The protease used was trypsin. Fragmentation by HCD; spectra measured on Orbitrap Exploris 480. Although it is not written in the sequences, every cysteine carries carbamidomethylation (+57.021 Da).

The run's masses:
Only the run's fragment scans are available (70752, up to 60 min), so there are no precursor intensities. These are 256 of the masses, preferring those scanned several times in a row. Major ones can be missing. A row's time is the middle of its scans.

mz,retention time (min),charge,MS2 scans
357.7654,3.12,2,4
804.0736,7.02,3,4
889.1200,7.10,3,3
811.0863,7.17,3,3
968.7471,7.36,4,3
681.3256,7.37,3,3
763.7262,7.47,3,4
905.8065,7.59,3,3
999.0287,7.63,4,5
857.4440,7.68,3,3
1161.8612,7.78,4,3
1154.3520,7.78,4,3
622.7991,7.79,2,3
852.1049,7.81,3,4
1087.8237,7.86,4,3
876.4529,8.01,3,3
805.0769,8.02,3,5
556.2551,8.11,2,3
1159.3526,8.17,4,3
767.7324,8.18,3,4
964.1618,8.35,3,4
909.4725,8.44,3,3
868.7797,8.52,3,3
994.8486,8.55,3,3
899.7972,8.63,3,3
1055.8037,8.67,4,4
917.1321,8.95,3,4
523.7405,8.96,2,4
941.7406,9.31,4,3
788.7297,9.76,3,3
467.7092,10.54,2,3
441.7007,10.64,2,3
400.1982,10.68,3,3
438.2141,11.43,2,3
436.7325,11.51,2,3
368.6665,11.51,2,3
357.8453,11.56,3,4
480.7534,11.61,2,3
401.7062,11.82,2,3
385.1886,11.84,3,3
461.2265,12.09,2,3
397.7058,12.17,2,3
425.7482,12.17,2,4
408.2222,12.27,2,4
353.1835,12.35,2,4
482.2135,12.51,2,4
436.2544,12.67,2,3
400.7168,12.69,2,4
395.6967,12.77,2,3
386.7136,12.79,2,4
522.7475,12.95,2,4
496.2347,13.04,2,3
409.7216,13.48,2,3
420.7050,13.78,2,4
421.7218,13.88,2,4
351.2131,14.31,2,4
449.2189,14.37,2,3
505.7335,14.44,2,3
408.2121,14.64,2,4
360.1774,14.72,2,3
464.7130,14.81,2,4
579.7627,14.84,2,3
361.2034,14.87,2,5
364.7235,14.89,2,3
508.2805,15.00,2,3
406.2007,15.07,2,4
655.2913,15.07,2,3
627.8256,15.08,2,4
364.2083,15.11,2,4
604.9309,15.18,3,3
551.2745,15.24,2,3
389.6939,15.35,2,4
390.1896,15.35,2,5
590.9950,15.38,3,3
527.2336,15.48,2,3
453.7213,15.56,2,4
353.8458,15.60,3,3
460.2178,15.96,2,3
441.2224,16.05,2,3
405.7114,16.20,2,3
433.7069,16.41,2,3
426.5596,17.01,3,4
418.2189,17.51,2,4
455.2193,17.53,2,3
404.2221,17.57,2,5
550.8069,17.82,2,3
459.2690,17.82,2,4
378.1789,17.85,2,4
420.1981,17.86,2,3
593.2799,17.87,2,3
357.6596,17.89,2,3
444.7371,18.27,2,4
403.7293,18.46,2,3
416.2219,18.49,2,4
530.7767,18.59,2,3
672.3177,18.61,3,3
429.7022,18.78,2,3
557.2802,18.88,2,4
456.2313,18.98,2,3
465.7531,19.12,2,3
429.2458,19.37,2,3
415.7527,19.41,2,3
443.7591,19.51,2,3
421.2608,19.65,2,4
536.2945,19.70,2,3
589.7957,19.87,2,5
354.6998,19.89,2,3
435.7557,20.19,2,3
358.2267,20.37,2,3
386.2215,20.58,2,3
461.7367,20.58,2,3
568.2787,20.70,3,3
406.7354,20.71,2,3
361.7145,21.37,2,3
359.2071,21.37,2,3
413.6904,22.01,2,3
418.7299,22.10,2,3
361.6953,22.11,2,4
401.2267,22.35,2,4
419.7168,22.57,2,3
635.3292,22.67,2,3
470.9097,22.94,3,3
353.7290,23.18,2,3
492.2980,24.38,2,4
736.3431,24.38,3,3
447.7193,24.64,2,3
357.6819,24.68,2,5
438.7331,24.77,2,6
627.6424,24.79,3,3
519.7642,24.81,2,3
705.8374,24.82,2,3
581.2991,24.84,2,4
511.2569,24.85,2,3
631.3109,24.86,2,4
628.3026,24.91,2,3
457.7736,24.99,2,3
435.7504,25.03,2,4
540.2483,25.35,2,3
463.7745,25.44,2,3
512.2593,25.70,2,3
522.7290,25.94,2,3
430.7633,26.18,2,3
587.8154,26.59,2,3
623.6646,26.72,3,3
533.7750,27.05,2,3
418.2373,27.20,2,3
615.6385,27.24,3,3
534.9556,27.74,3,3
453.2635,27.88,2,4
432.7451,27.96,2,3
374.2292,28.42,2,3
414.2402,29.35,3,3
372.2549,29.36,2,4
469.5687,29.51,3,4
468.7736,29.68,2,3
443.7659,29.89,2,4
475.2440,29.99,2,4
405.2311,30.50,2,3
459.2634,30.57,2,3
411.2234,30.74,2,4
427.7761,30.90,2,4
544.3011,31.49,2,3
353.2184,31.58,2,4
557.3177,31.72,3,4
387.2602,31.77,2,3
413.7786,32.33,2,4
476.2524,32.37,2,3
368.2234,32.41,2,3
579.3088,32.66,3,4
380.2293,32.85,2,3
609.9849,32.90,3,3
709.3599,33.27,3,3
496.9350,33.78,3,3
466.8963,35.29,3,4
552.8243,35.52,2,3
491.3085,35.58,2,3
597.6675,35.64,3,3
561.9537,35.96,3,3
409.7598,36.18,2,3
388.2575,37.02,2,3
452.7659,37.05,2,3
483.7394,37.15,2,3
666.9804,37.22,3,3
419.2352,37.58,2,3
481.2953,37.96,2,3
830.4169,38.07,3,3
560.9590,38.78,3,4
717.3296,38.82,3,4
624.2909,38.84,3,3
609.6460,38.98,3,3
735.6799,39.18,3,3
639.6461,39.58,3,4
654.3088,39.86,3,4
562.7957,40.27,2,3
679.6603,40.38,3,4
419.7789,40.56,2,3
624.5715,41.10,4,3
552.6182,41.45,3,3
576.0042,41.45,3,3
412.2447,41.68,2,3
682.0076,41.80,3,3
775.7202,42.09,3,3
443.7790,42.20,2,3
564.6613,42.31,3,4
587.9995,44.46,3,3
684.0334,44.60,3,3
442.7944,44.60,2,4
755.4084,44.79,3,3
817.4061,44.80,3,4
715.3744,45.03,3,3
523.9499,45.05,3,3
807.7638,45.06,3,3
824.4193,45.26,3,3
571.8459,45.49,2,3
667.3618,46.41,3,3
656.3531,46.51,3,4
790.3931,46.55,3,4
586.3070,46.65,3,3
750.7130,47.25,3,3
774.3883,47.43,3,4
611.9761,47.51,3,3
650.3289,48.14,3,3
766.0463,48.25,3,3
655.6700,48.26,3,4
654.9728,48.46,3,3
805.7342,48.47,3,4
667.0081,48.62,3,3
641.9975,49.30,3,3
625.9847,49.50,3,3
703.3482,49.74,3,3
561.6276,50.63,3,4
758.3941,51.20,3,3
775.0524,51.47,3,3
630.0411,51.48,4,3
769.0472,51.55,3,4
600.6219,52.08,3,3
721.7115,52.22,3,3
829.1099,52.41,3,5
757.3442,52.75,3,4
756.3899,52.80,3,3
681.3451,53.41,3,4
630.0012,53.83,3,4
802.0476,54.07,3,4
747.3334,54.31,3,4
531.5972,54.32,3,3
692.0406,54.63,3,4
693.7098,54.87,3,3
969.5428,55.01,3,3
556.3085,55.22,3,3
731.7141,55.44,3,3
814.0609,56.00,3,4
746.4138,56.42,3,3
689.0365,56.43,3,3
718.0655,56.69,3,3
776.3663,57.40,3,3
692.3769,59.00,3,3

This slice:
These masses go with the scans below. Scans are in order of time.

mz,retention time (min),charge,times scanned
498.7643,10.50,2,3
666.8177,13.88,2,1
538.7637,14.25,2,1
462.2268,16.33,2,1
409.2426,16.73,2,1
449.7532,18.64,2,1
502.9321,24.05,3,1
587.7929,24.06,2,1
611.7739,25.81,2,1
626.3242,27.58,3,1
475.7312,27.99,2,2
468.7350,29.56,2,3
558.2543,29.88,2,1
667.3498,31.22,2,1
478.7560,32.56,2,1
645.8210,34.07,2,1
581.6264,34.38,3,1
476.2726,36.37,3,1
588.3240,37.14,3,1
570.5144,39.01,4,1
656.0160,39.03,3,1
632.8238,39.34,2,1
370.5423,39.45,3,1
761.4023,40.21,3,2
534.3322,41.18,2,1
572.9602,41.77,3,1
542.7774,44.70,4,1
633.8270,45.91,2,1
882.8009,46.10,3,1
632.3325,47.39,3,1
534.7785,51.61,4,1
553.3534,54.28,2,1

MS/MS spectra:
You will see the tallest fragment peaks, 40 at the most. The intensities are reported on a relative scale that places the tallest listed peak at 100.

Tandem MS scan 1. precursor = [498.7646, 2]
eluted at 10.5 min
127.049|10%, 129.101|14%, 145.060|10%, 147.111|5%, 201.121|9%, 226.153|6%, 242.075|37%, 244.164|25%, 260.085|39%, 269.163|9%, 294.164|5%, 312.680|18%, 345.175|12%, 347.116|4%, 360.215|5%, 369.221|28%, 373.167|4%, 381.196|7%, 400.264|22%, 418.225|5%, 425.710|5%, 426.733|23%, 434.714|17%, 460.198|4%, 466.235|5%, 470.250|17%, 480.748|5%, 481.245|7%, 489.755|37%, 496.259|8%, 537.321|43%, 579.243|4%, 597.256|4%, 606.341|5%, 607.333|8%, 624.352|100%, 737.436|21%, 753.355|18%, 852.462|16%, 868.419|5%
Potential peptides:
1) GSDLSHRPK (prob. 0.99)
Matched peaks:
127.049|10% = b2-H2O, 129.101|14% = y1-H2O, 145.060|10% = b2, 147.111|5% = y1, 201.121|9% = internal LS, 226.153|6% = y2-H2O, 242.075|37% = b3-H2O, 244.164|25% = y2, 260.085|39% = b3, 269.163|9% = y4^2, 294.164|5% = internal HR, 312.680|18% = y5^2, 345.175|12% = a4, 347.116|4% = unknown, 360.215|5% = y6-H2O^2, 369.221|28% = y6^2, 373.167|4% = b4, 381.196|7% = internal SHR, 400.264|22% = y3, 418.225|5% = y7-NH3^2, 425.710|5% = b8^2, 426.733|23% = y7^2, 434.714|17% = unknown, 460.198|4% = b5, 466.235|5% = unknown, 470.250|17% = y8^2, 480.748|5% = unknown, 481.245|7% = unknown, 489.755|37% = parent-H2O^2, 496.259|8% = unknown, 537.321|43% = y4, 579.243|4% = b6-H2O, 597.256|4% = b6, 606.341|5% = y5-H2O, 607.333|8% = unknown, 624.352|100% = y5, 737.436|21% = y6, 753.355|18% = b7, 852.462|16% = y7, 868.419|5% = unknown

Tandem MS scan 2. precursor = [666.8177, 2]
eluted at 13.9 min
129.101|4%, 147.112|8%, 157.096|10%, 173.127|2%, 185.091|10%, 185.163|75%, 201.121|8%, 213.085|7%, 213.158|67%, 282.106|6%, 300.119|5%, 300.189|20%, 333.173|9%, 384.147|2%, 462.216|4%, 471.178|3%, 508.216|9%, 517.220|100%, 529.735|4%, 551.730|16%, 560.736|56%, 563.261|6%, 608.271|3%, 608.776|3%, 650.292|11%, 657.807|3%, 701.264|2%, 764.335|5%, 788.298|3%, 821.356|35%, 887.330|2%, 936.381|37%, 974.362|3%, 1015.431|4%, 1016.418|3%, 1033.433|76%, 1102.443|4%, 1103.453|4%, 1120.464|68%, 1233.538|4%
Potential peptides:
1) VLSPDGNSTEGEK (prob. 0.99)
Matched peaks:
129.101|4% = y1-H2O, 147.112|8% = y1, 157.096|10% = internal SP-CO, 173.127|2% = internal LS-CO, 185.091|10% = internal SP, 185.163|75% = a2, 201.121|8% = internal LS, 213.085|7% = internal PD, 213.158|67% = b2, 282.106|6% = unknown, 300.119|5% = unknown, 300.189|20% = b3, 333.173|9% = y3, 384.147|2% = internal PDGN, 462.216|4% = y4, 471.178|3% = internal PDGNS, 508.216|9% = y10-H2O^2, 517.220|100% = y10^2, 529.735|4% = unknown, 551.730|16% = y11-H2O^2, 560.736|56% = y11^2, 563.261|6% = y5, 608.271|3% = y12-H2O^2, 608.776|3% = y12-H2O^2 iso1, 650.292|11% = y6, 657.807|3% = parent-H2O^2, 701.264|2% = unknown, 764.335|5% = y7, 788.298|3% = unknown, 821.356|35% = y8, 887.330|2% = unknown, 936.381|37% = y9, 974.362|3% = unknown, 1015.431|4% = y10-H2O, 1016.418|3% = unknown, 1033.433|76% = y10, 1102.443|4% = unknown, 1103.453|4% = unknown, 1120.464|68% = y11, 1233.538|4% = y12

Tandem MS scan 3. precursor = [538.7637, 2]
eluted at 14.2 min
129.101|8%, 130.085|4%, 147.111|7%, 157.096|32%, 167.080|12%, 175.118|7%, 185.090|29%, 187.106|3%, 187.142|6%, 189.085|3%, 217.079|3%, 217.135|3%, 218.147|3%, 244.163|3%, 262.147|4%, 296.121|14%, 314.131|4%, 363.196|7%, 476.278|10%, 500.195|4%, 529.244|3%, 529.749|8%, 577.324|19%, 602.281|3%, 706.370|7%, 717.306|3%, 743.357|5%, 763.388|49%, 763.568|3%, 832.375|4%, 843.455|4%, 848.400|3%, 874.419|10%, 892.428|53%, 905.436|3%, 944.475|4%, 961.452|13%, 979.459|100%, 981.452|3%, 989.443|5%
Potential peptides:
1) PSEGETLTSR (prob. 0.99)
Matched peaks:
129.101|8% = unknown, 130.085|4% = unknown, 147.111|7% = unknown, 157.096|32% = a2, 167.080|12% = b2-H2O, 175.118|7% = y1, 185.090|29% = b2, 187.106|3% = unknown, 187.142|6% = unknown, 189.085|3% = internal TS, 217.079|3% = internal SE, 217.135|3% = unknown, 218.147|3% = unknown, 244.163|3% = unknown, 262.147|4% = y2, 296.121|14% = b3-H2O, 314.131|4% = b3, 363.196|7% = y3, 476.278|10% = y4, 500.195|4% = b5, 529.244|3% = unknown, 529.749|8% = parent-H2O^2, 577.324|19% = y5, 602.281|3% = unknown, 706.370|7% = y6, 717.306|3% = unknown, 743.357|5% = unknown, 763.388|49% = y7, 763.568|3% = unknown, 832.375|4% = unknown, 843.455|4% = unknown, 848.400|3% = unknown, 874.419|10% = y8-H2O, 892.428|53% = y8, 905.436|3% = unknown, 944.475|4% = unknown, 961.452|13% = y9-H2O, 979.459|100% = y9, 981.452|3% = unknown, 989.443|5% = unknown

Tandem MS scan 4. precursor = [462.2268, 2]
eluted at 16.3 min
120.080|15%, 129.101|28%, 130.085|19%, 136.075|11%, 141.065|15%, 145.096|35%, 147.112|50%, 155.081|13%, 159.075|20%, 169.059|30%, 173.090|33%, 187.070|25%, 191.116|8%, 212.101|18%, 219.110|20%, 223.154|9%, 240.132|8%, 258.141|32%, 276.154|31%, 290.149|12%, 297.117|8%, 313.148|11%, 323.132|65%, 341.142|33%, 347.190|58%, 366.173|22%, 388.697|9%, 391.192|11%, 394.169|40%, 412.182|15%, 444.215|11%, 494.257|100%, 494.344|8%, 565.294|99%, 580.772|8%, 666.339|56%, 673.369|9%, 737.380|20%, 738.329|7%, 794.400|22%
Potential peptides:
1) EGATAFAEK (prob. 0.99)
Matched peaks:
120.080|15% = imm. F, 129.101|28% = y1-H2O, 130.085|19% = y1-NH3, 136.075|11% = unknown, 141.065|15% = unknown, 145.096|35% = internal AT-CO, 147.112|50% = y1, 155.081|13% = internal AT-H2O, 159.075|20% = a2, 169.059|30% = b2-H2O, 173.090|33% = internal AT, 187.070|25% = b2, 191.116|8% = internal AF-CO, 212.101|18% = unknown, 219.110|20% = internal AF, 223.154|9% = unknown, 240.132|8% = unknown, 258.141|32% = y2-H2O, 276.154|31% = y2, 290.149|12% = internal AFA, 297.117|8% = unknown, 313.148|11% = unknown, 323.132|65% = unknown, 341.142|33% = b4-H2O, 347.190|58% = y3, 366.173|22% = unknown, 388.697|9% = y8-H2O^2, 391.192|11% = internal ATAF, 394.169|40% = unknown, 412.182|15% = b5-H2O, 444.215|11% = unknown, 494.257|100% = y4, 494.344|8% = unknown, 565.294|99% = y5, 580.772|8% = unknown, 666.339|56% = y6, 673.369|9% = unknown, 737.380|20% = y7, 738.329|7% = unknown, 794.400|22% = y8

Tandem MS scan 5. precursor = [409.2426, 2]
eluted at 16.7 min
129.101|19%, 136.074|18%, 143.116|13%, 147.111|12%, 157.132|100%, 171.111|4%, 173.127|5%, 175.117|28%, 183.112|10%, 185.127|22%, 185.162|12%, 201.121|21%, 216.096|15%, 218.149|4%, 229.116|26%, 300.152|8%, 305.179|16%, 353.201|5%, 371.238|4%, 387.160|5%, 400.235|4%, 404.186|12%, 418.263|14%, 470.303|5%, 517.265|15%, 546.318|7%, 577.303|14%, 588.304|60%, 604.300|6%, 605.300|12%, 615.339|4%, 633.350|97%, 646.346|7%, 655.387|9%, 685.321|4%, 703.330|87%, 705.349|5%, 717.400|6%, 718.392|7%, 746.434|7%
Potential peptides:
1) ALSQLSAK (prob. 0.99)
Matched peaks:
129.101|19% = y1-H2O, 136.074|18% = unknown, 143.116|13% = unknown, 147.111|12% = y1, 157.132|100% = a2, 171.111|4% = unknown, 173.127|5% = unknown, 175.117|28% = unknown, 183.112|10% = unknown, 185.127|22% = b2, 185.162|12% = unknown, 201.121|21% = y2-NH3, 216.096|15% = internal SQ, 218.149|4% = y2, 229.116|26% = unknown, 300.152|8% = unknown, 305.179|16% = y3, 353.201|5% = unknown, 371.238|4% = unknown, 387.160|5% = unknown, 400.235|4% = parent-H2O^2, 404.186|12% = unknown, 418.263|14% = y4, 470.303|5% = unknown, 517.265|15% = unknown, 546.318|7% = y5, 577.303|14% = unknown, 588.304|60% = unknown, 604.300|6% = unknown, 605.300|12% = unknown, 615.339|4% = y6-H2O, 633.350|97% = y6, 646.346|7% = unknown, 655.387|9% = unknown, 685.321|4% = unknown, 703.330|87% = unknown, 705.349|5% = unknown, 717.400|6% = unknown, 718.392|7% = unknown, 746.434|7% = y7

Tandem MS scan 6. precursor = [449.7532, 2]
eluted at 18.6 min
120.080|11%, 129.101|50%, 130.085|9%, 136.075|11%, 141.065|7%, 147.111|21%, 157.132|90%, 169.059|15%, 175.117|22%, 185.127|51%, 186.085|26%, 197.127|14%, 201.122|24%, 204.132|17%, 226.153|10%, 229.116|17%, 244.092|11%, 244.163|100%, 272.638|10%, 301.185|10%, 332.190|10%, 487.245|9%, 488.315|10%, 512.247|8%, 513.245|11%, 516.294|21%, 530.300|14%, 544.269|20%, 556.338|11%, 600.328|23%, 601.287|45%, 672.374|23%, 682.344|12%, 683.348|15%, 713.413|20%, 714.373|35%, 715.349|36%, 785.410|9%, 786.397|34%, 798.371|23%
Potential peptides:
1) GQILADGPK (prob. 0.99)
Matched peaks:
120.080|11% = unknown, 129.101|50% = y1-H2O, 130.085|9% = y1-NH3, 136.075|11% = unknown, 141.065|7% = unknown, 147.111|21% = y1, 157.132|90% = unknown, 169.059|15% = b2-NH3, 175.117|22% = unknown, 185.127|51% = unknown, 186.085|26% = b2, 197.127|14% = unknown, 201.122|24% = unknown, 204.132|17% = unknown, 226.153|10% = y2-H2O, 229.116|17% = unknown, 244.092|11% = internal ADG, 244.163|100% = y2, 272.638|10% = unknown, 301.185|10% = y3, 332.190|10% = unknown, 487.245|9% = y5, 488.315|10% = unknown, 512.247|8% = unknown, 513.245|11% = unknown, 516.294|21% = unknown, 530.300|14% = unknown, 544.269|20% = unknown, 556.338|11% = unknown, 600.328|23% = y6, 601.287|45% = unknown, 672.374|23% = unknown, 682.344|12% = unknown, 683.348|15% = unknown, 713.413|20% = y7, 714.373|35% = unknown, 715.349|36% = unknown, 785.410|9% = unknown, 786.397|34% = unknown, 798.371|23% = unknown

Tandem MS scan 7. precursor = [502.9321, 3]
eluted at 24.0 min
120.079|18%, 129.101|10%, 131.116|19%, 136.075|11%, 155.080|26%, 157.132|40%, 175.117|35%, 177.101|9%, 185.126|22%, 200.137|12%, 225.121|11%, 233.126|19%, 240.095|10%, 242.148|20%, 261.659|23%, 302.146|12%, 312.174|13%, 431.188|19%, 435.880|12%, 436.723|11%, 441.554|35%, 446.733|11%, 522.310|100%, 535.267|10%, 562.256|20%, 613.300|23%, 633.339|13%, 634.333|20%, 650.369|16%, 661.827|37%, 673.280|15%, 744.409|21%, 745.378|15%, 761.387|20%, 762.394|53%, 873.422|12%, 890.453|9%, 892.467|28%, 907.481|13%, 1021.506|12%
Potential peptides:
1) IAPGFEGGQQPLHR (prob. 0.99)
Matched peaks:
120.079|18% = imm. F, 129.101|10% = unknown, 131.116|19% = unknown, 136.075|11% = unknown, 155.080|26% = internal PG, 157.132|40% = a2, 175.117|35% = y1, 177.101|9% = unknown, 185.126|22% = b2, 200.137|12% = unknown, 225.121|11% = unknown, 233.126|19% = unknown, 240.095|10% = unknown, 242.148|20% = unknown, 261.659|23% = y4^2, 302.146|12% = internal PGF, 312.174|13% = y2, 431.188|19% = internal PGFE, 435.880|12% = unknown, 436.723|11% = unknown, 441.554|35% = y12^3, 446.733|11% = y8^2, 522.310|100% = y4, 535.267|10% = unknown, 562.256|20% = unknown, 613.300|23% = y11^2, 633.339|13% = y5-NH3, 634.333|20% = unknown, 650.369|16% = y5, 661.827|37% = y12^2, 673.280|15% = unknown, 744.409|21% = unknown, 745.378|15% = unknown, 761.387|20% = unknown, 762.394|53% = unknown, 873.422|12% = unknown, 890.453|9% = unknown, 892.467|28% = y8, 907.481|13% = unknown, 1021.506|12% = y9

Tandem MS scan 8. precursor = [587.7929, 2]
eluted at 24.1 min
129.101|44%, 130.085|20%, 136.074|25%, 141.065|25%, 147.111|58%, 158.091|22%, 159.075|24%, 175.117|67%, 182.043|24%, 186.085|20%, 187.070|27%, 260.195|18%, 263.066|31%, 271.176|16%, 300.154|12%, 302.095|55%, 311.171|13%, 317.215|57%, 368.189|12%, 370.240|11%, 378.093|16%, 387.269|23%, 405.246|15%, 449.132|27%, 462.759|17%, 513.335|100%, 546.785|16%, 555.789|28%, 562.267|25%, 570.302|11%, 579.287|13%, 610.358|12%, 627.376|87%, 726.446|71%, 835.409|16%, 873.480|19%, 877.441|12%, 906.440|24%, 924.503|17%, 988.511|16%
Potential peptides:
1) ADDM(ox)VNPVGLK (prob. 0.99)
Matched peaks:
129.101|44% = y1-H2O, 130.085|20% = y1-NH3, 136.074|25% = unknown, 141.065|25% = unknown, 147.111|58% = y1, 158.091|22% = unknown, 159.075|24% = a2, 175.117|67% = unknown, 182.043|24% = unknown, 186.085|20% = unknown, 187.070|27% = b2, 260.195|18% = y2, 263.066|31% = internal DM(ox), 271.176|16% = unknown, 300.154|12% = unknown, 302.095|55% = b3, 311.171|13% = internal VNP, 317.215|57% = y3, 368.189|12% = internal NPVG, 370.240|11% = unknown, 378.093|16% = internal DDM(ox), 387.269|23% = unknown, 405.246|15% = unknown, 449.132|27% = b4, 462.759|17% = unknown, 513.335|100% = y5, 546.785|16% = unknown, 555.789|28% = parent-CH4SO^2, 562.267|25% = unknown, 570.302|11% = unknown, 579.287|13% = unknown, 610.358|12% = y6-NH3, 627.376|87% = y6, 726.446|71% = y7, 835.409|16% = unknown, 873.480|19% = y8, 877.441|12% = unknown, 906.440|24% = unknown, 924.503|17% = y9-CH4SO, 988.511|16% = y9

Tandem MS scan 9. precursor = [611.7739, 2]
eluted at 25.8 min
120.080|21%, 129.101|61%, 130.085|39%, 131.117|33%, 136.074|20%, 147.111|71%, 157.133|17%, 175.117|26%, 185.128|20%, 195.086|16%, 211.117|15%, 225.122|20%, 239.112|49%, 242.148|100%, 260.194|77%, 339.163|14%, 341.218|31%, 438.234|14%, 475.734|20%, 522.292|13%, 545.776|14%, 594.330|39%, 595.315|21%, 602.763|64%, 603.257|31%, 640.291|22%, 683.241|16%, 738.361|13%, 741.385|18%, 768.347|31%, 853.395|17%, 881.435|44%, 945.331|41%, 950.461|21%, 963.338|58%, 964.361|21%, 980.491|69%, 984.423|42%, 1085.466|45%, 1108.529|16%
Potential peptides:
1) HTMDSEFDIK (prob. 0.99)
Matched peaks:
120.080|21% = imm. F, 129.101|61% = y1-H2O, 130.085|39% = y1-NH3, 131.117|33% = unknown, 136.074|20% = unknown, 147.111|71% = y1, 157.133|17% = unknown, 175.117|26% = unknown, 185.128|20% = unknown, 195.086|16% = unknown, 211.117|15% = a2, 225.122|20% = unknown, 239.112|49% = b2, 242.148|100% = unknown, 260.194|77% = y2, 339.163|14% = unknown, 341.218|31% = unknown, 438.234|14% = unknown, 475.734|20% = unknown, 522.292|13% = y4, 545.776|14% = unknown, 594.330|39% = unknown, 595.315|21% = unknown, 602.763|64% = parent-H2O^2, 603.257|31% = parent-NH3^2, 640.291|22% = unknown, 683.241|16% = b6-H2O, 738.361|13% = y6, 741.385|18% = unknown, 768.347|31% = unknown, 853.395|17% = y7, 881.435|44% = unknown, 945.331|41% = b8-H2O, 950.461|21% = unknown, 963.338|58% = b8, 964.361|21% = unknown, 980.491|69% = unknown, 984.423|42% = y8, 1085.466|45% = y9, 1108.529|16% = unknown

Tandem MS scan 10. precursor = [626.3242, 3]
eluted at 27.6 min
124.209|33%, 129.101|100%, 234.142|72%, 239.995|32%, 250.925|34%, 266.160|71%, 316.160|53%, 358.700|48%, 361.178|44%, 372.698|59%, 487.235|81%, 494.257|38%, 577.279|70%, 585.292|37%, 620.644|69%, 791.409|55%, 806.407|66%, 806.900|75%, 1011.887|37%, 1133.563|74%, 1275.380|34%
Potential peptides:
1) HKPMHINDITIIDDSK (prob. 0.99)
Matched peaks:
124.209|33% = unknown, 129.101|100% = y1-H2O, 234.142|72% = y2, 239.995|32% = unknown, 250.925|34% = unknown, 266.160|71% = b2, 316.160|53% = b5^2, 358.700|48% = unknown, 361.178|44% = unknown, 372.698|59% = b6^2, 487.235|81% = b8^2, 494.257|38% = b4, 577.279|70% = y5, 585.292|37% = b10-H2O^2, 620.644|69% = parent-NH3^3, 791.409|55% = y7, 806.407|66% = y14^2, 806.900|75% = unknown, 1011.887|37% = unknown, 1133.563|74% = y10, 1275.380|34% = unknown

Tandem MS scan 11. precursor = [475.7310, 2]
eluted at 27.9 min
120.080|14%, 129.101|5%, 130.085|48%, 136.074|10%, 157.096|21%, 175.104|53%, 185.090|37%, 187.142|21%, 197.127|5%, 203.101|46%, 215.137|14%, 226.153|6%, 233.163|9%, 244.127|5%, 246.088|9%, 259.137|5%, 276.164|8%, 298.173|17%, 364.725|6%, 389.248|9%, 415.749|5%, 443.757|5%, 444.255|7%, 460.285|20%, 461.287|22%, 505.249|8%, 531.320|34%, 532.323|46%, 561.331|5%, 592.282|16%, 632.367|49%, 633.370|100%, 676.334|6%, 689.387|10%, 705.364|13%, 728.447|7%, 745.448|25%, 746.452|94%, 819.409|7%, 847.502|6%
Potential peptides:
1) MNLSICGR (prob. 0.90)
Matched peaks:
120.080|14% = unknown, 129.101|5% = unknown, 130.085|48% = unknown, 136.074|10% = unknown, 157.096|21% = unknown, 175.104|53% = unknown, 185.090|37% = unknown, 187.142|21% = unknown, 197.127|5% = unknown, 203.101|46% = unknown, 215.137|14% = unknown, 226.153|6% = unknown, 233.163|9% = unknown, 244.127|5% = unknown, 246.088|9% = b2, 259.137|5% = unknown, 276.164|8% = unknown, 298.173|17% = unknown, 364.725|6% = unknown, 389.248|9% = unknown, 415.749|5% = unknown, 443.757|5% = unknown, 444.255|7% = unknown, 460.285|20% = unknown, 461.287|22% = unknown, 505.249|8% = y4, 531.320|34% = unknown, 532.323|46% = unknown, 561.331|5% = unknown, 592.282|16% = y5, 632.367|49% = unknown, 633.370|100% = unknown, 676.334|6% = unknown, 689.387|10% = unknown, 705.364|13% = y6, 728.447|7% = unknown, 745.448|25% = unknown, 746.452|94% = unknown, 819.409|7% = y7, 847.502|6% = unknown
Further peaks fit a co-eluting peptide: TTLTAALTR, charge 2, m/z 474.28; its peaks: b2 (203.101), y2 (276.164), y3 (389.248), y4 (460.285), y5 (531.320), y6 (632.367), y7 (745.448)

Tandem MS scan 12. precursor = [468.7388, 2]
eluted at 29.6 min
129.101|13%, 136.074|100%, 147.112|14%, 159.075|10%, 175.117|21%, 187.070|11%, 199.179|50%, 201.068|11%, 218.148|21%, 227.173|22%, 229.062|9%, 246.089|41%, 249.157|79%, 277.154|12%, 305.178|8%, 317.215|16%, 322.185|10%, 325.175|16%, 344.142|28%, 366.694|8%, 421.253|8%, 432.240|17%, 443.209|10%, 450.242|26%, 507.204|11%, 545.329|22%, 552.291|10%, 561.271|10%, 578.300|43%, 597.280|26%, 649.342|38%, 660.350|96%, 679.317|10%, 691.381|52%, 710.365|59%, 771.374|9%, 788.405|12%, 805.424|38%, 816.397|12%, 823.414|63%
Potential peptides:
1) MNLQQFR (prob. 0.99)
Matched peaks:
129.101|13% = unknown, 136.074|100% = unknown, 147.112|14% = unknown, 159.075|10% = unknown, 175.117|21% = y1, 187.070|11% = unknown, 199.179|50% = unknown, 201.068|11% = unknown, 218.148|21% = unknown, 227.173|22% = unknown, 229.062|9% = b2-NH3, 246.089|41% = b2, 249.157|79% = unknown, 277.154|12% = unknown, 305.178|8% = unknown, 317.215|16% = unknown, 322.185|10% = y2, 325.175|16% = unknown, 344.142|28% = unknown, 366.694|8% = unknown, 421.253|8% = unknown, 432.240|17% = unknown, 443.209|10% = unknown, 450.242|26% = y3, 507.204|11% = unknown, 545.329|22% = unknown, 552.291|10% = unknown, 561.271|10% = y4-NH3, 578.300|43% = y4, 597.280|26% = b5-H2O, 649.342|38% = unknown, 660.350|96% = unknown, 679.317|10% = unknown, 691.381|52% = y5, 710.365|59% = unknown, 771.374|9% = unknown, 788.405|12% = y6-NH3, 805.424|38% = y6, 816.397|12% = unknown, 823.414|63% = unknown

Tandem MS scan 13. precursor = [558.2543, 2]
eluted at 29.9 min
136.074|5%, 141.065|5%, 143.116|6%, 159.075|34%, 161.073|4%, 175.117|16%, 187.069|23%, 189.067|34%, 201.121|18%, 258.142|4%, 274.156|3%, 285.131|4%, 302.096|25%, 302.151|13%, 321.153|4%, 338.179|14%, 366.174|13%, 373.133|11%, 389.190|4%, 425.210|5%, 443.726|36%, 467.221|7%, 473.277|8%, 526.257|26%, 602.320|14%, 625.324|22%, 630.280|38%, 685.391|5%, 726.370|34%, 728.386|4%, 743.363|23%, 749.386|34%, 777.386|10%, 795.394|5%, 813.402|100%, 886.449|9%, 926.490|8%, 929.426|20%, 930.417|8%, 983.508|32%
Potential peptides:
1) DADALYEYR (prob. 0.99)
Matched peaks:
136.074|5% = imm. Y, 141.065|5% = unknown, 143.116|6% = unknown, 159.075|34% = a2, 161.073|4% = unknown, 175.117|16% = y1, 187.069|23% = b2, 189.067|34% = unknown, 201.121|18% = unknown, 258.142|4% = unknown, 274.156|3% = unknown, 285.131|4% = unknown, 302.096|25% = b3, 302.151|13% = unknown, 321.153|4% = y2-NH3, 338.179|14% = y2, 366.174|13% = unknown, 373.133|11% = b4, 389.190|4% = unknown, 425.210|5% = unknown, 443.726|36% = unknown, 467.221|7% = y3, 473.277|8% = unknown, 526.257|26% = unknown, 602.320|14% = unknown, 625.324|22% = unknown, 630.280|38% = y4, 685.391|5% = unknown, 726.370|34% = unknown, 728.386|4% = unknown, 743.363|23% = y5, 749.386|34% = unknown, 777.386|10% = unknown, 795.394|5% = unknown, 813.402|100% = unknown, 886.449|9% = unknown, 926.490|8% = unknown, 929.426|20% = y7, 930.417|8% = unknown, 983.508|32% = unknown

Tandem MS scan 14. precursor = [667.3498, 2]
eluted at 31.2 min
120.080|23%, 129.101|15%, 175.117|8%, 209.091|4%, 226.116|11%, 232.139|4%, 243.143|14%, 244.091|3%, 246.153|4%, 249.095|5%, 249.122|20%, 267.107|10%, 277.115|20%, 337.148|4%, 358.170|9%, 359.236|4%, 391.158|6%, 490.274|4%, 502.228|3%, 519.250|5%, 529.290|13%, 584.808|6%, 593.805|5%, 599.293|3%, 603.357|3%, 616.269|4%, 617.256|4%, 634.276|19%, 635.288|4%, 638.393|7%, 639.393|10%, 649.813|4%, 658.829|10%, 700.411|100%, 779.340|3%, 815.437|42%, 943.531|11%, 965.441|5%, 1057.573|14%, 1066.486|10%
Potential peptides:
1) FENKDPLMLAR (prob. 0.99)
Matched peaks:
120.080|23% = imm. F, 129.101|15% = unknown, 175.117|8% = y1, 209.091|4% = unknown, 226.116|11% = unknown, 232.139|4% = unknown, 243.143|14% = internal NK, 244.091|3% = internal EN, 246.153|4% = y2, 249.095|5% = unknown, 249.122|20% = a2, 267.107|10% = unknown, 277.115|20% = b2, 337.148|4% = unknown, 358.170|9% = internal NKD, 359.236|4% = y3, 391.158|6% = b3, 490.274|4% = y4, 502.228|3% = b4-NH3, 519.250|5% = b4, 529.290|13% = y9^2, 584.808|6% = y10-H2O^2, 593.805|5% = y10^2, 599.293|3% = unknown, 603.357|3% = y5, 616.269|4% = b5-H2O, 617.256|4% = b5-NH3, 634.276|19% = b5, 635.288|4% = unknown, 638.393|7% = unknown, 639.393|10% = unknown, 649.813|4% = unknown, 658.829|10% = parent-NH3^2, 700.411|100% = y6, 779.340|3% = unknown, 815.437|42% = y7, 943.531|11% = y8, 965.441|5% = unknown, 1057.573|14% = y9, 1066.486|10% = unknown

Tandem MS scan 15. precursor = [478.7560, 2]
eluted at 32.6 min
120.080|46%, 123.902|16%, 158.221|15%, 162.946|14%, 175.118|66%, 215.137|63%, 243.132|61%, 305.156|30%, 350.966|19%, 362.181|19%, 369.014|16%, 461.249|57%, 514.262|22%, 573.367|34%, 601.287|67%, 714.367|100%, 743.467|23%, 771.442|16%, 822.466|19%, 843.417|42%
Potential peptides:
1) LELSHMAR (prob. 0.85)
Matched peaks:
120.080|46% = unknown, 123.902|16% = unknown, 158.221|15% = unknown, 162.946|14% = unknown, 175.118|66% = y1, 215.137|63% = a2, 243.132|61% = b2, 305.156|30% = unknown, 350.966|19% = unknown, 362.181|19% = unknown, 369.014|16% = unknown, 461.249|57% = unknown, 514.262|22% = y4, 573.367|34% = unknown, 601.287|67% = y5, 714.367|100% = y6, 743.467|23% = unknown, 771.442|16% = unknown, 822.466|19% = unknown, 843.417|42% = y7

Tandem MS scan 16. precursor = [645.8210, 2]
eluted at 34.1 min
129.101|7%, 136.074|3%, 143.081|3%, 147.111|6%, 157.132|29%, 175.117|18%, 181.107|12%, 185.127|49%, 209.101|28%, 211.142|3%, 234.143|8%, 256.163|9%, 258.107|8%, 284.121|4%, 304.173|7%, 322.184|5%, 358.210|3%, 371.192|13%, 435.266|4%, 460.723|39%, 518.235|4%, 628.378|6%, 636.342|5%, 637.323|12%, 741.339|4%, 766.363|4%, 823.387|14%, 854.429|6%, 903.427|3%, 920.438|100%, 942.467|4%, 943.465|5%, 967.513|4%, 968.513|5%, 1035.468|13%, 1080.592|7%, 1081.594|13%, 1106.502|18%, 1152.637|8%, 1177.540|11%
Potential peptides: unidentified

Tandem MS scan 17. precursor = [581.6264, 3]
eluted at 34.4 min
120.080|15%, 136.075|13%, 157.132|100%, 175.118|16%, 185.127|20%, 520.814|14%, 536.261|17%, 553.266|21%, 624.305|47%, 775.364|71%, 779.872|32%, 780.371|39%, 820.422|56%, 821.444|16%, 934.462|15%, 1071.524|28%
Potential peptides:
1) ALGEMAVHNPVAGSFSR (prob. 0.90)
Matched peaks:
120.080|15% = imm. F, 136.075|13% = unknown, 157.132|100% = a2, 175.118|16% = y1, 185.127|20% = b2, 520.814|14% = unknown, 536.261|17% = y10^2, 553.266|21% = y5, 624.305|47% = y6, 775.364|71% = unknown, 779.872|32% = y15^2, 780.371|39% = y15^2 iso1, 820.422|56% = y8, 821.444|16% = unknown, 934.462|15% = y9, 1071.524|28% = y10

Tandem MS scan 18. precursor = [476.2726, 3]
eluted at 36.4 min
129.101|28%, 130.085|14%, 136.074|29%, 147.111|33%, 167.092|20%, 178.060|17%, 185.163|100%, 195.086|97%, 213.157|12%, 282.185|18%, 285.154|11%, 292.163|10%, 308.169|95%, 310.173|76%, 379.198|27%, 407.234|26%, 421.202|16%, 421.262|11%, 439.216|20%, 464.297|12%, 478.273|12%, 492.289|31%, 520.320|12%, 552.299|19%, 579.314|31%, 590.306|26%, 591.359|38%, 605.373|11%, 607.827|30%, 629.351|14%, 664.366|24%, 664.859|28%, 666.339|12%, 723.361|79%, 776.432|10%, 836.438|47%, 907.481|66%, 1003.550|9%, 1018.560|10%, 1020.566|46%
Potential peptides:
1) VIGHLALGNLEYK (prob. 0.99)
Matched peaks:
129.101|28% = y1-H2O, 130.085|14% = y1-NH3, 136.074|29% = imm. Y, 147.111|33% = y1, 167.092|20% = internal GH-CO, 178.060|17% = unknown, 185.163|100% = a2, 195.086|97% = internal GH, 213.157|12% = b2, 282.185|18% = unknown, 285.154|11% = internal LGN, 292.163|10% = y2-H2O, 308.169|95% = internal IGH, 310.173|76% = y2, 379.198|27% = unknown, 407.234|26% = b4, 421.202|16% = y3-H2O, 421.262|11% = unknown, 439.216|20% = y3, 464.297|12% = unknown, 478.273|12% = unknown, 492.289|31% = unknown, 520.320|12% = b5, 552.299|19% = y4, 579.314|31% = y10^2, 590.306|26% = unknown, 591.359|38% = b6, 605.373|11% = unknown, 607.827|30% = y11^2, 629.351|14% = unknown, 664.366|24% = y12^2, 664.859|28% = unknown, 666.339|12% = y5, 723.361|79% = y6, 776.432|10% = unknown, 836.438|47% = y7, 907.481|66% = y8, 1003.550|9% = unknown, 1018.560|10% = unknown, 1020.566|46% = y9

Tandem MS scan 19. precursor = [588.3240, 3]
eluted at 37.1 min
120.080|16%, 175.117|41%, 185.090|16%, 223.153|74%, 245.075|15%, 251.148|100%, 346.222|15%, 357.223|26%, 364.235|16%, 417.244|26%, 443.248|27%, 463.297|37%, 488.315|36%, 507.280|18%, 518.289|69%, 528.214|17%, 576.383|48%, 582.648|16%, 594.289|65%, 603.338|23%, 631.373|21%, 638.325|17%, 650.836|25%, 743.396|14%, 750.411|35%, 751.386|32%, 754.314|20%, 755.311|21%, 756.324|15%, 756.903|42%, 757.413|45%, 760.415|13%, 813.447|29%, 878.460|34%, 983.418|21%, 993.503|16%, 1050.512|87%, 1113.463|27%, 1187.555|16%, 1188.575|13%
Potential peptides:
1) HLLVIHGDQFDVITR (prob. 0.99)
Matched peaks:
120.080|16% = imm. F, 175.117|41% = y1, 185.090|16% = unknown, 223.153|74% = a2, 245.075|15% = unknown, 251.148|100% = b2, 346.222|15% = b3-H2O, 357.223|26% = b6^2, 364.235|16% = b3, 417.244|26% = unknown, 443.248|27% = b8^2, 463.297|37% = b4, 488.315|36% = y4, 507.280|18% = b9^2, 518.289|69% = unknown, 528.214|17% = unknown, 576.383|48% = b5, 582.648|16% = parent-NH3^3, 594.289|65% = y10^2, 603.338|23% = y5, 631.373|21% = unknown, 638.325|17% = b11^2, 650.836|25% = y11^2, 743.396|14% = unknown, 750.411|35% = y6, 751.386|32% = unknown, 754.314|20% = unknown, 755.311|21% = unknown, 756.324|15% = unknown, 756.903|42% = y13^2, 757.413|45% = unknown, 760.415|13% = unknown, 813.447|29% = y14^2, 878.460|34% = y7, 983.418|21% = unknown, 993.503|16% = y8, 1050.512|87% = y9, 1113.463|27% = unknown, 1187.555|16% = y10, 1188.575|13% = unknown

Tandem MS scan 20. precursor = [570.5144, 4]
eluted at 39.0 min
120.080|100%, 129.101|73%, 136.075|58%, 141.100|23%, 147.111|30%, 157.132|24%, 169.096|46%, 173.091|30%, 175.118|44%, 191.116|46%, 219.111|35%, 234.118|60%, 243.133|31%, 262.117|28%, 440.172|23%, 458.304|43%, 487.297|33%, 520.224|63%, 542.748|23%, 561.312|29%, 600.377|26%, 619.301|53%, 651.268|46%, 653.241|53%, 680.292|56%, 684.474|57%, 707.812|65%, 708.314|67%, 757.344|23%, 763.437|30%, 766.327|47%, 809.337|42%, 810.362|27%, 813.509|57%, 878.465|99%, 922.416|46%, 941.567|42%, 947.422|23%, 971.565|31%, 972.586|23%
Potential peptides:
1) KYDMDLVLCGHHQDFWSK (prob. 0.90)
Matched peaks:
120.080|100% = imm. F, 129.101|73% = y1-H2O, 136.075|58% = imm. Y, 141.100|23% = unknown, 147.111|30% = y1, 157.132|24% = unknown, 169.096|46% = unknown, 173.091|30% = unknown, 175.118|44% = unknown, 191.116|46% = unknown, 219.111|35% = unknown, 234.118|60% = unknown, 243.133|31% = unknown, 262.117|28% = unknown, 440.172|23% = unknown, 458.304|43% = unknown, 487.297|33% = unknown, 520.224|63% = b4-H2O, 542.748|23% = y8^2, 561.312|29% = unknown, 600.377|26% = unknown, 619.301|53% = unknown, 651.268|46% = y10^2, 653.241|53% = b5, 680.292|56% = unknown, 684.474|57% = unknown, 707.812|65% = y11^2, 708.314|67% = y11^2 iso1, 757.344|23% = y12^2, 763.437|30% = unknown, 766.327|47% = b6, 809.337|42% = unknown, 810.362|27% = y6, 813.509|57% = unknown, 878.465|99% = unknown, 922.416|46% = unknown, 941.567|42% = unknown, 947.422|23% = y7, 971.565|31% = unknown, 972.586|23% = unknown

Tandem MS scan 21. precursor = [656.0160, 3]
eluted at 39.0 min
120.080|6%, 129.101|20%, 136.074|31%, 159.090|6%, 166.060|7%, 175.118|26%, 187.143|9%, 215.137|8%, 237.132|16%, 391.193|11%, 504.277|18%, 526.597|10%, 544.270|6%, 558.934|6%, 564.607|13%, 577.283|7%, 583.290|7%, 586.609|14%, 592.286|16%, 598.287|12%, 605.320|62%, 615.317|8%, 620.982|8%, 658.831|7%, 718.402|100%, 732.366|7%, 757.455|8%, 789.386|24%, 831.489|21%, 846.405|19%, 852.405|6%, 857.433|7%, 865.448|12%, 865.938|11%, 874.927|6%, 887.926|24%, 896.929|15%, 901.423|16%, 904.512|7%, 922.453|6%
Potential peptides:
1) VHTMTGIGQHFVIDAIAR (prob. 0.60)
Matched peaks:
120.080|6% = imm. F, 129.101|20% = unknown, 136.074|31% = unknown, 159.090|6% = unknown, 166.060|7% = unknown, 175.118|26% = y1, 187.143|9% = unknown, 215.137|8% = unknown, 237.132|16% = b2, 391.193|11% = unknown, 504.277|18% = unknown, 526.597|10% = unknown, 544.270|6% = unknown, 558.934|6% = unknown, 564.607|13% = unknown, 577.283|7% = unknown, 583.290|7% = unknown, 586.609|14% = unknown, 592.286|16% = unknown, 598.287|12% = unknown, 605.320|62% = y11-NH3^2, 615.317|8% = unknown, 620.982|8% = unknown, 658.831|7% = unknown, 718.402|100% = unknown, 732.366|7% = unknown, 757.455|8% = y7, 789.386|24% = unknown, 831.489|21% = unknown, 846.405|19% = unknown, 852.405|6% = unknown, 857.433|7% = unknown, 865.448|12% = y16^2, 865.938|11% = unknown, 874.927|6% = unknown, 887.926|24% = b17-NH3^2, 896.929|15% = unknown, 901.423|16% = unknown, 904.512|7% = y8, 922.453|6% = unknown
Further peaks fit a co-eluting peptide: KNVSDGIAHVHASFNNTIITITDR, charge 4, m/z 656.60; its peaks: y3 (391.193), y4 (504.277), b5 (544.270), y6 (718.402), y7 (831.489)

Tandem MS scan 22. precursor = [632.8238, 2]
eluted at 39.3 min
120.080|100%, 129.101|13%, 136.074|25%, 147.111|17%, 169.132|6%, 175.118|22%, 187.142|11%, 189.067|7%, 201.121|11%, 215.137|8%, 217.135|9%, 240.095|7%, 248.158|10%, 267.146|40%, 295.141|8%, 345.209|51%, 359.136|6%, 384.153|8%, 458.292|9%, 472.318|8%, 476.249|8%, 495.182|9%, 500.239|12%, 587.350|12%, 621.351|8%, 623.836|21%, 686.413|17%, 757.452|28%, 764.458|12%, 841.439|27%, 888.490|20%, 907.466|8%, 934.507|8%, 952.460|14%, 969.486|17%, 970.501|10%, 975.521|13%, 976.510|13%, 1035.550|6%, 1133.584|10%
Potential peptides:
1) MGTSMAVDIALR (prob. 0.99)
Matched peaks:
120.080|100% = unknown, 129.101|13% = unknown, 136.074|25% = unknown, 147.111|17% = unknown, 169.132|6% = unknown, 175.118|22% = y1, 187.142|11% = unknown, 189.067|7% = b2, 201.121|11% = unknown, 215.137|8% = unknown, 217.135|9% = unknown, 240.095|7% = unknown, 248.158|10% = unknown, 267.146|40% = unknown, 295.141|8% = unknown, 345.209|51% = unknown, 359.136|6% = b4-H2O, 384.153|8% = unknown, 458.292|9% = unknown, 472.318|8% = y4, 476.249|8% = unknown, 495.182|9% = unknown, 500.239|12% = unknown, 587.350|12% = y5, 621.351|8% = unknown, 623.836|21% = unknown, 686.413|17% = y6, 757.452|28% = y7, 764.458|12% = unknown, 841.439|27% = unknown, 888.490|20% = y8, 907.466|8% = unknown, 934.507|8% = unknown, 952.460|14% = unknown, 969.486|17% = unknown, 970.501|10% = unknown, 975.521|13% = y9, 976.510|13% = unknown, 1035.550|6% = unknown, 1133.584|10% = y11

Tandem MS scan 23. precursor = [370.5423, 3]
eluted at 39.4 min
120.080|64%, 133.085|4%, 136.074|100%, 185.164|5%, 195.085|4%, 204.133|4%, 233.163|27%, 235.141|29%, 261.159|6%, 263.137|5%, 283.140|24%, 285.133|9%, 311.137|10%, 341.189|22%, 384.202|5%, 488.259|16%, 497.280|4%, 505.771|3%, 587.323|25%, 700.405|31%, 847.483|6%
Potential peptides:
1) VYFLVFHGK (prob. 0.99)
Matched peaks:
120.080|64% = imm. F, 133.085|4% = unknown, 136.074|100% = imm. Y, 185.164|5% = unknown, 195.085|4% = internal HG, 204.133|4% = y2, 233.163|27% = internal FL-CO, 235.141|29% = a2, 261.159|6% = internal FL, 263.137|5% = b2, 283.140|24% = internal YF-CO, 285.133|9% = internal FH, 311.137|10% = internal YF, 341.189|22% = y3, 384.202|5% = internal VFH, 488.259|16% = y4, 497.280|4% = internal LVFH, 505.771|3% = y8^2, 587.323|25% = y5, 700.405|31% = y6, 847.483|6% = y7

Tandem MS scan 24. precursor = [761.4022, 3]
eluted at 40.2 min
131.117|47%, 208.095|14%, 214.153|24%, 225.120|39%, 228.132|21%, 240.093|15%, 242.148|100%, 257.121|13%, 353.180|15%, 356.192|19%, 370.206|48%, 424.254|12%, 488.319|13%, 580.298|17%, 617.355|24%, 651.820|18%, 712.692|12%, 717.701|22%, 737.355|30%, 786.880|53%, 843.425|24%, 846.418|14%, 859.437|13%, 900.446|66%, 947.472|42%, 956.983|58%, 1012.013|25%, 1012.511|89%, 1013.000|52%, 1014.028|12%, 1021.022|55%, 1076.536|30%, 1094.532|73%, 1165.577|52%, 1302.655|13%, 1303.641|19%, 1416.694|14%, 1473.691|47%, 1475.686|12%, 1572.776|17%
Potential peptides:
1) IQQINIVGNHAFTNDELISR (prob. 0.99)
Matched peaks:
131.117|47% = unknown, 208.095|14% = unknown, 214.153|24% = a2, 225.120|39% = b2-NH3, 228.132|21% = internal IN, 240.093|15% = unknown, 242.148|100% = b2, 257.121|13% = internal QQ, 353.180|15% = b3-NH3, 356.192|19% = internal QIN, 370.206|48% = b3, 424.254|12% = unknown, 488.319|13% = y4, 580.298|17% = b5-NH3, 617.355|24% = y5, 651.820|18% = y11^2, 712.692|12% = unknown, 717.701|22% = unknown, 737.355|30% = y13^2, 786.880|53% = y14^2, 843.425|24% = y15^2, 846.418|14% = y7, 859.437|13% = unknown, 900.446|66% = y16^2, 947.472|42% = y8, 956.983|58% = y17^2, 1012.013|25% = y18-H2O^2, 1012.511|89% = y18-NH3^2, 1013.000|52% = unknown, 1014.028|12% = unknown, 1021.022|55% = y18^2, 1076.536|30% = y9-H2O, 1094.532|73% = y9, 1165.577|52% = y10, 1302.655|13% = y11, 1303.641|19% = unknown, 1416.694|14% = y12, 1473.691|47% = y13, 1475.686|12% = unknown, 1572.776|17% = y14

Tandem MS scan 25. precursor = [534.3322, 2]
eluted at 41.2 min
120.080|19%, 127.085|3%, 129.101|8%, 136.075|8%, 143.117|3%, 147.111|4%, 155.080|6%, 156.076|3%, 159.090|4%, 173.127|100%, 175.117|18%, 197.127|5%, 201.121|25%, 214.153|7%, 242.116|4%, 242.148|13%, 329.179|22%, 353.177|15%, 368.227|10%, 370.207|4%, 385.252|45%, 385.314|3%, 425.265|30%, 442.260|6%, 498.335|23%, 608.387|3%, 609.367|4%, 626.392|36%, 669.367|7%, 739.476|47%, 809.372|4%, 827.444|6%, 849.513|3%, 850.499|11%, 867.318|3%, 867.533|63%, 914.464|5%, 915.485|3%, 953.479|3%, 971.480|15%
Potential peptides:
1) SIQLQIPLR (prob. 0.99)
Matched peaks:
120.080|19% = unknown, 127.085|3% = unknown, 129.101|8% = unknown, 136.075|8% = unknown, 143.117|3% = unknown, 147.111|4% = unknown, 155.080|6% = unknown, 156.076|3% = unknown, 159.090|4% = unknown, 173.127|100% = a2, 175.117|18% = y1, 197.127|5% = unknown, 201.121|25% = b2, 214.153|7% = internal IQ-CO, 242.116|4% = unknown, 242.148|13% = internal IQ, 329.179|22% = b3, 353.177|15% = unknown, 368.227|10% = y3-NH3, 370.207|4% = internal QLQ, 385.252|45% = y3, 385.314|3% = unknown, 425.265|30% = unknown, 442.260|6% = b4, 498.335|23% = y4, 608.387|3% = unknown, 609.367|4% = y5-NH3, 626.392|36% = y5, 669.367|7% = unknown, 739.476|47% = y6, 809.372|4% = unknown, 827.444|6% = unknown, 849.513|3% = unknown, 850.499|11% = y7-NH3, 867.318|3% = unknown, 867.533|63% = y7, 914.464|5% = unknown, 915.485|3% = unknown, 953.479|3% = unknown, 971.480|15% = unknown

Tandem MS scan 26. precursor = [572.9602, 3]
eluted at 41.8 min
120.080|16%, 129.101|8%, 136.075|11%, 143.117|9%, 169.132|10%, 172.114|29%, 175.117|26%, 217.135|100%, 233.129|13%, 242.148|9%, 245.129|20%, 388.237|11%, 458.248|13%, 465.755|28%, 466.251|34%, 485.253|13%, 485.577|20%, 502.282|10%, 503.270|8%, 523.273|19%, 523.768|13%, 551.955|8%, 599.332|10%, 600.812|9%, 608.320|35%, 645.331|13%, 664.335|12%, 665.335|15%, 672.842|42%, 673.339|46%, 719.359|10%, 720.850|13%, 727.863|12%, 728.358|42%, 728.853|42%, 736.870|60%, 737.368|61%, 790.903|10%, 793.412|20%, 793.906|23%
Potential peptides:
1) MLQEAVDSLLDNGRR (prob. 0.99)
Matched peaks:
120.080|16% = unknown, 129.101|8% = unknown, 136.075|11% = unknown, 143.117|9% = unknown, 169.132|10% = unknown, 172.114|29% = unknown, 175.117|26% = y1, 217.135|100% = a2, 233.129|13% = unknown, 242.148|9% = internal LQ, 245.129|20% = b2, 388.237|11% = y3, 458.248|13% = unknown, 465.755|28% = y8^2, 466.251|34% = unknown, 485.253|13% = y4-NH3, 485.577|20% = unknown, 502.282|10% = y4, 503.270|8% = unknown, 523.273|19% = y9^2, 523.768|13% = unknown, 551.955|8% = unknown, 599.332|10% = unknown, 600.812|9% = unknown, 608.320|35% = y11^2, 645.331|13% = unknown, 664.335|12% = y12-NH3^2, 665.335|15% = unknown, 672.842|42% = y12^2, 673.339|46% = y12^2 iso1, 719.359|10% = unknown, 720.850|13% = unknown, 727.863|12% = y13-H2O^2, 728.358|42% = y13-NH3^2, 728.853|42% = unknown, 736.870|60% = y13^2, 737.368|61% = y13^2 iso1, 790.903|10% = unknown, 793.412|20% = y14^2, 793.906|23% = unknown

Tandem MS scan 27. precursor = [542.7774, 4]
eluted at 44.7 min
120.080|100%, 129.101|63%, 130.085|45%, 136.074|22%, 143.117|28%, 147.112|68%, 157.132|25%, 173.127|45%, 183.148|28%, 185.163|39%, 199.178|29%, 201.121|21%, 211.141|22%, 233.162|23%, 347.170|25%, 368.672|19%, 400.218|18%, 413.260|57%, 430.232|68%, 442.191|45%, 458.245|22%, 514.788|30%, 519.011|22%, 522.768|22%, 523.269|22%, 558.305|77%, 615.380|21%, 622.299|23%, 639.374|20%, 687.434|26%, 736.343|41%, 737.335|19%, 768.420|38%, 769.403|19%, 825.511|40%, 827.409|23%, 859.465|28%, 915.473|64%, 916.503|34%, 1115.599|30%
Potential peptides:
1) KAM(ox)FQNM(ox)AVSLFEHELIK (prob. 0.99)
Matched peaks:
120.080|100% = imm. F, 129.101|63% = y1-H2O, 130.085|45% = y1-NH3, 136.074|22% = unknown, 143.117|28% = unknown, 147.112|68% = y1, 157.132|25% = unknown, 173.127|45% = internal SL-CO, 183.148|28% = unknown, 185.163|39% = unknown, 199.178|29% = unknown, 201.121|21% = internal SL, 211.141|22% = unknown, 233.162|23% = unknown, 347.170|25% = b3, 368.672|19% = b6^2, 400.218|18% = unknown, 413.260|57% = unknown, 430.232|68% = unknown, 442.191|45% = b7^2, 458.245|22% = y7^2, 514.788|30% = y8^2, 519.011|22% = unknown, 522.768|22% = unknown, 523.269|22% = unknown, 558.305|77% = y9^2, 615.380|21% = unknown, 622.299|23% = b5, 639.374|20% = y5, 687.434|26% = unknown, 736.343|41% = b6, 737.335|19% = unknown, 768.420|38% = y6, 769.403|19% = unknown, 825.511|40% = unknown, 827.409|23% = unknown, 859.465|28% = unknown, 915.473|64% = y7, 916.503|34% = unknown, 1115.599|30% = y9

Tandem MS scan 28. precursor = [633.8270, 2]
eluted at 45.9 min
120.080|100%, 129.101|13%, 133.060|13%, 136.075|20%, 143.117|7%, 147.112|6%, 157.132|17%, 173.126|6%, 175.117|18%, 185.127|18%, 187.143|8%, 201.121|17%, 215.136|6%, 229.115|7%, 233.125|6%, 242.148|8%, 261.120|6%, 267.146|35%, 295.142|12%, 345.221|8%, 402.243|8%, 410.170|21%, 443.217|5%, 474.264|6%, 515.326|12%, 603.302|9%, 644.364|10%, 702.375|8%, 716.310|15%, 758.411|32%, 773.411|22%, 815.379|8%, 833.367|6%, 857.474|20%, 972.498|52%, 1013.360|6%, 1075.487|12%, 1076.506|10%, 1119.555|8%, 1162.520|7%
Potential peptides:
1) FFDVNELGGLR (prob. 0.99)
Matched peaks:
120.080|100% = imm. F, 129.101|13% = unknown, 133.060|13% = unknown, 136.075|20% = unknown, 143.117|7% = unknown, 147.112|6% = unknown, 157.132|17% = unknown, 173.126|6% = unknown, 175.117|18% = y1, 185.127|18% = unknown, 187.143|8% = unknown, 201.121|17% = unknown, 215.136|6% = unknown, 229.115|7% = unknown, 233.125|6% = unknown, 242.148|8% = unknown, 261.120|6% = unknown, 267.146|35% = a2, 295.142|12% = b2, 345.221|8% = y3, 402.243|8% = y4, 410.170|21% = b3, 443.217|5% = unknown, 474.264|6% = unknown, 515.326|12% = y5, 603.302|9% = unknown, 644.364|10% = y6, 702.375|8% = unknown, 716.310|15% = unknown, 758.411|32% = y7, 773.411|22% = unknown, 815.379|8% = unknown, 833.367|6% = unknown, 857.474|20% = y8, 972.498|52% = y9, 1013.360|6% = unknown, 1075.487|12% = b10-NH3, 1076.506|10% = unknown, 1119.555|8% = y10, 1162.520|7% = unknown
Further peaks fit a co-eluting peptide: ALIQYFSPYVSADMHR, charge 3, m/z 633.31; its peaks: b2 (185.127), y3 (443.217), y6 (716.310), y7 (815.379), y10 (1162.520)

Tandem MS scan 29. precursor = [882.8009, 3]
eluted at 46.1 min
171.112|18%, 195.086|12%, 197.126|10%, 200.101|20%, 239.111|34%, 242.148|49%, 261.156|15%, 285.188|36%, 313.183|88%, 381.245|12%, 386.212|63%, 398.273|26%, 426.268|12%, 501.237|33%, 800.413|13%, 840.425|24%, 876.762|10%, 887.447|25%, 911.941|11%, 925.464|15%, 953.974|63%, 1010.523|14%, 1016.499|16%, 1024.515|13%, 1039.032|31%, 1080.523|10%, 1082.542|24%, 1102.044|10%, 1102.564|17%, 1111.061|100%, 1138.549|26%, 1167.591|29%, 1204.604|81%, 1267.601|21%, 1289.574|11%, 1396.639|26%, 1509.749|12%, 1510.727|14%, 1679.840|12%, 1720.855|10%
Potential peptides:
1) IGAAIGSGIGGLGLIEENHSSLVN(deam)GGPR (prob. 0.99)
Matched peaks:
171.112|18% = b2, 195.086|12% = unknown, 197.126|10% = unknown, 200.101|20% = internal GAA, 239.111|34% = unknown, 242.148|49% = b3, 261.156|15% = unknown, 285.188|36% = a4, 313.183|88% = b4, 381.245|12% = unknown, 386.212|63% = y4, 398.273|26% = a5, 426.268|12% = b5, 501.237|33% = y5, 800.413|13% = y8, 840.425|24% = y16^2, 876.762|10% = unknown, 887.447|25% = y9, 911.941|11% = unknown, 925.464|15% = y18^2, 953.974|63% = y19^2, 1010.523|14% = y20^2, 1016.499|16% = unknown, 1024.515|13% = y10, 1039.032|31% = y21^2, 1080.523|10% = unknown, 1082.542|24% = y22^2, 1102.044|10% = y23-H2O^2, 1102.564|17% = y23-NH3^2, 1111.061|100% = y23^2, 1138.549|26% = y11, 1167.591|29% = y24^2, 1204.604|81% = unknown, 1267.601|21% = y12, 1289.574|11% = unknown, 1396.639|26% = y13, 1509.749|12% = y14, 1510.727|14% = unknown, 1679.840|12% = y16, 1720.855|10% = unknown

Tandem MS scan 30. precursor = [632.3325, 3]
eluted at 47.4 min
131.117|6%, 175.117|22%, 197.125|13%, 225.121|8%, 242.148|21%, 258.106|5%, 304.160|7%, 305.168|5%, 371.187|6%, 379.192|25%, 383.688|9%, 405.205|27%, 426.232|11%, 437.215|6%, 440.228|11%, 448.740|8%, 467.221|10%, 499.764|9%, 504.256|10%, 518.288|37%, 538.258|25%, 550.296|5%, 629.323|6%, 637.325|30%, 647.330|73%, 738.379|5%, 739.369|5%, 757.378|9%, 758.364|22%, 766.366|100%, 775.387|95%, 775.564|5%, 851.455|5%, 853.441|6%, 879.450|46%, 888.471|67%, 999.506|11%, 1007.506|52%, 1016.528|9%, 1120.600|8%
Potential peptides:
1) SELHAVEIQIQELTER (prob. 0.99)
Matched peaks:
131.117|6% = unknown, 175.117|22% = y1, 197.125|13% = unknown, 225.121|8% = unknown, 242.148|21% = internal IQ, 258.106|5% = internal QE, 304.160|7% = y2, 305.168|5% = unknown, 371.187|6% = internal EIQ, 379.192|25% = y6-H2O^2, 383.688|9% = b7^2, 405.205|27% = y3, 426.232|11% = unknown, 437.215|6% = unknown, 440.228|11% = b8^2, 448.740|8% = unknown, 467.221|10% = b4, 499.764|9% = y8-H2O^2, 504.256|10% = b9^2, 518.288|37% = y4, 538.258|25% = b5, 550.296|5% = unknown, 629.323|6% = y5-H2O, 637.325|30% = b6, 647.330|73% = y5, 738.379|5% = unknown, 739.369|5% = unknown, 757.378|9% = y6-H2O, 758.364|22% = y6-NH3, 766.366|100% = b7, 775.387|95% = y6, 775.564|5% = unknown, 851.455|5% = a8, 853.441|6% = unknown, 879.450|46% = b8, 888.471|67% = y7, 999.506|11% = y8-NH3, 1007.506|52% = b9, 1016.528|9% = y8, 1120.600|8% = b10

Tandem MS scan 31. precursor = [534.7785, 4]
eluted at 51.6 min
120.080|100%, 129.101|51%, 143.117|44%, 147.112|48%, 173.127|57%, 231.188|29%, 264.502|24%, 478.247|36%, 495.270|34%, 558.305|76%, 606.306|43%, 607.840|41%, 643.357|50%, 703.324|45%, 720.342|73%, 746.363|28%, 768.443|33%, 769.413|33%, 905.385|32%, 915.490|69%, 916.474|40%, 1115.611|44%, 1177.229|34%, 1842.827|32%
Compared with scan 27, the neutral mass is about 32.00 Da lighter. Recurring here: scan 27's y1, y7, y9 and y9^2.
Potential peptides:
1) KAMFQNMAVSLFEHELIK (prob. 0.90)
Matched peaks:
120.080|100% = imm. F, 129.101|51% = y1-H2O, 143.117|44% = unknown, 147.112|48% = y1, 173.127|57% = unknown, 231.188|29% = unknown, 264.502|24% = unknown, 478.247|36% = b4, 495.270|34% = unknown, 558.305|76% = y9^2, 606.306|43% = b5, 607.840|41% = y10^2, 643.357|50% = y11^2, 703.324|45% = b6-NH3, 720.342|73% = b6, 746.363|28% = unknown, 768.443|33% = unknown, 769.413|33% = unknown, 905.385|32% = b8-NH3, 915.490|69% = y7, 916.474|40% = unknown, 1115.611|44% = y9, 1177.229|34% = unknown, 1842.827|32% = unknown

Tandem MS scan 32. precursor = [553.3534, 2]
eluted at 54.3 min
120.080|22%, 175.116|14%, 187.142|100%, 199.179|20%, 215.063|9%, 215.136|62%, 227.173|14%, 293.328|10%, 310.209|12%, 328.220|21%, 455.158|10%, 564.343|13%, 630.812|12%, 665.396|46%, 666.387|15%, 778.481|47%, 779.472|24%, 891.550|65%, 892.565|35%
Potential peptides:
1) TLLLTLLYR (prob. 0.99)
Matched peaks:
120.080|22% = unknown, 175.116|14% = y1, 187.142|100% = a2, 199.179|20% = internal LL-CO, 215.063|9% = unknown, 215.136|62% = b2, 227.173|14% = internal LL, 293.328|10% = unknown, 310.209|12% = b3-H2O, 328.220|21% = b3, 455.158|10% = unknown, 564.343|13% = y4, 630.812|12% = unknown, 665.396|46% = y5, 666.387|15% = unknown, 778.481|47% = y6, 779.472|24% = unknown, 891.550|65% = y7, 892.565|35% = unknown

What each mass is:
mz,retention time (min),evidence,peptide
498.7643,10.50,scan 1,GSDLSHRPK
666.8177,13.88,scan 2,VLSPDGNSTEGEK
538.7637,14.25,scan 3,PSEGETLTSR
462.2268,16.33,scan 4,EGATAFAEK
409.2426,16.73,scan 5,ALSQLSAK
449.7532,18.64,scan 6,GQILADGPK
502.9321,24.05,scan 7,IAPGFEGGQQPLHR
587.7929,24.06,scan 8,ADDM(ox)VNPVGLK
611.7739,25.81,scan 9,HTMDSEFDIK
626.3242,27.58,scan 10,HKPMHINDITIIDDSK
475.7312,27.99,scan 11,MNLSICGR
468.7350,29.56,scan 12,MNLQQFR
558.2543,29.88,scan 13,DADALYEYR
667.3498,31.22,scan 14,FENKDPLMLAR
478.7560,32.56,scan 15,LELSHMAR
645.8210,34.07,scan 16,unknown
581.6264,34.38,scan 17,ALGEMAVHNPVAGSFSR
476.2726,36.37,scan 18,VIGHLALGNLEYK
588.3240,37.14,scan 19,HLLVIHGDQFDVITR
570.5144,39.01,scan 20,KYDMDLVLCGHHQDFWSK
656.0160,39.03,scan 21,VHTMTGIGQHFVIDAIAR (uncertain)
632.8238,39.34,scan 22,MGTSMAVDIALR
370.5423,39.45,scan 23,VYFLVFHGK
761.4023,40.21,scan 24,IQQINIVGNHAFTNDELISR
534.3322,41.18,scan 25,SIQLQIPLR
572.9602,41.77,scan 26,MLQEAVDSLLDNGRR
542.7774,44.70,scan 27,KAM(ox)FQNM(ox)AVSLFEHELIK
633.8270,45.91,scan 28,FFDVNELGGLR
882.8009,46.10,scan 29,IGAAIGSGIGGLGLIEENHSSLVN(deam)GGPR
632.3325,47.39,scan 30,SELHAVEIQIQELTER
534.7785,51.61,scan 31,KAMFQNMAVSLFEHELIK
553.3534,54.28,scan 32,TLLLTLLYR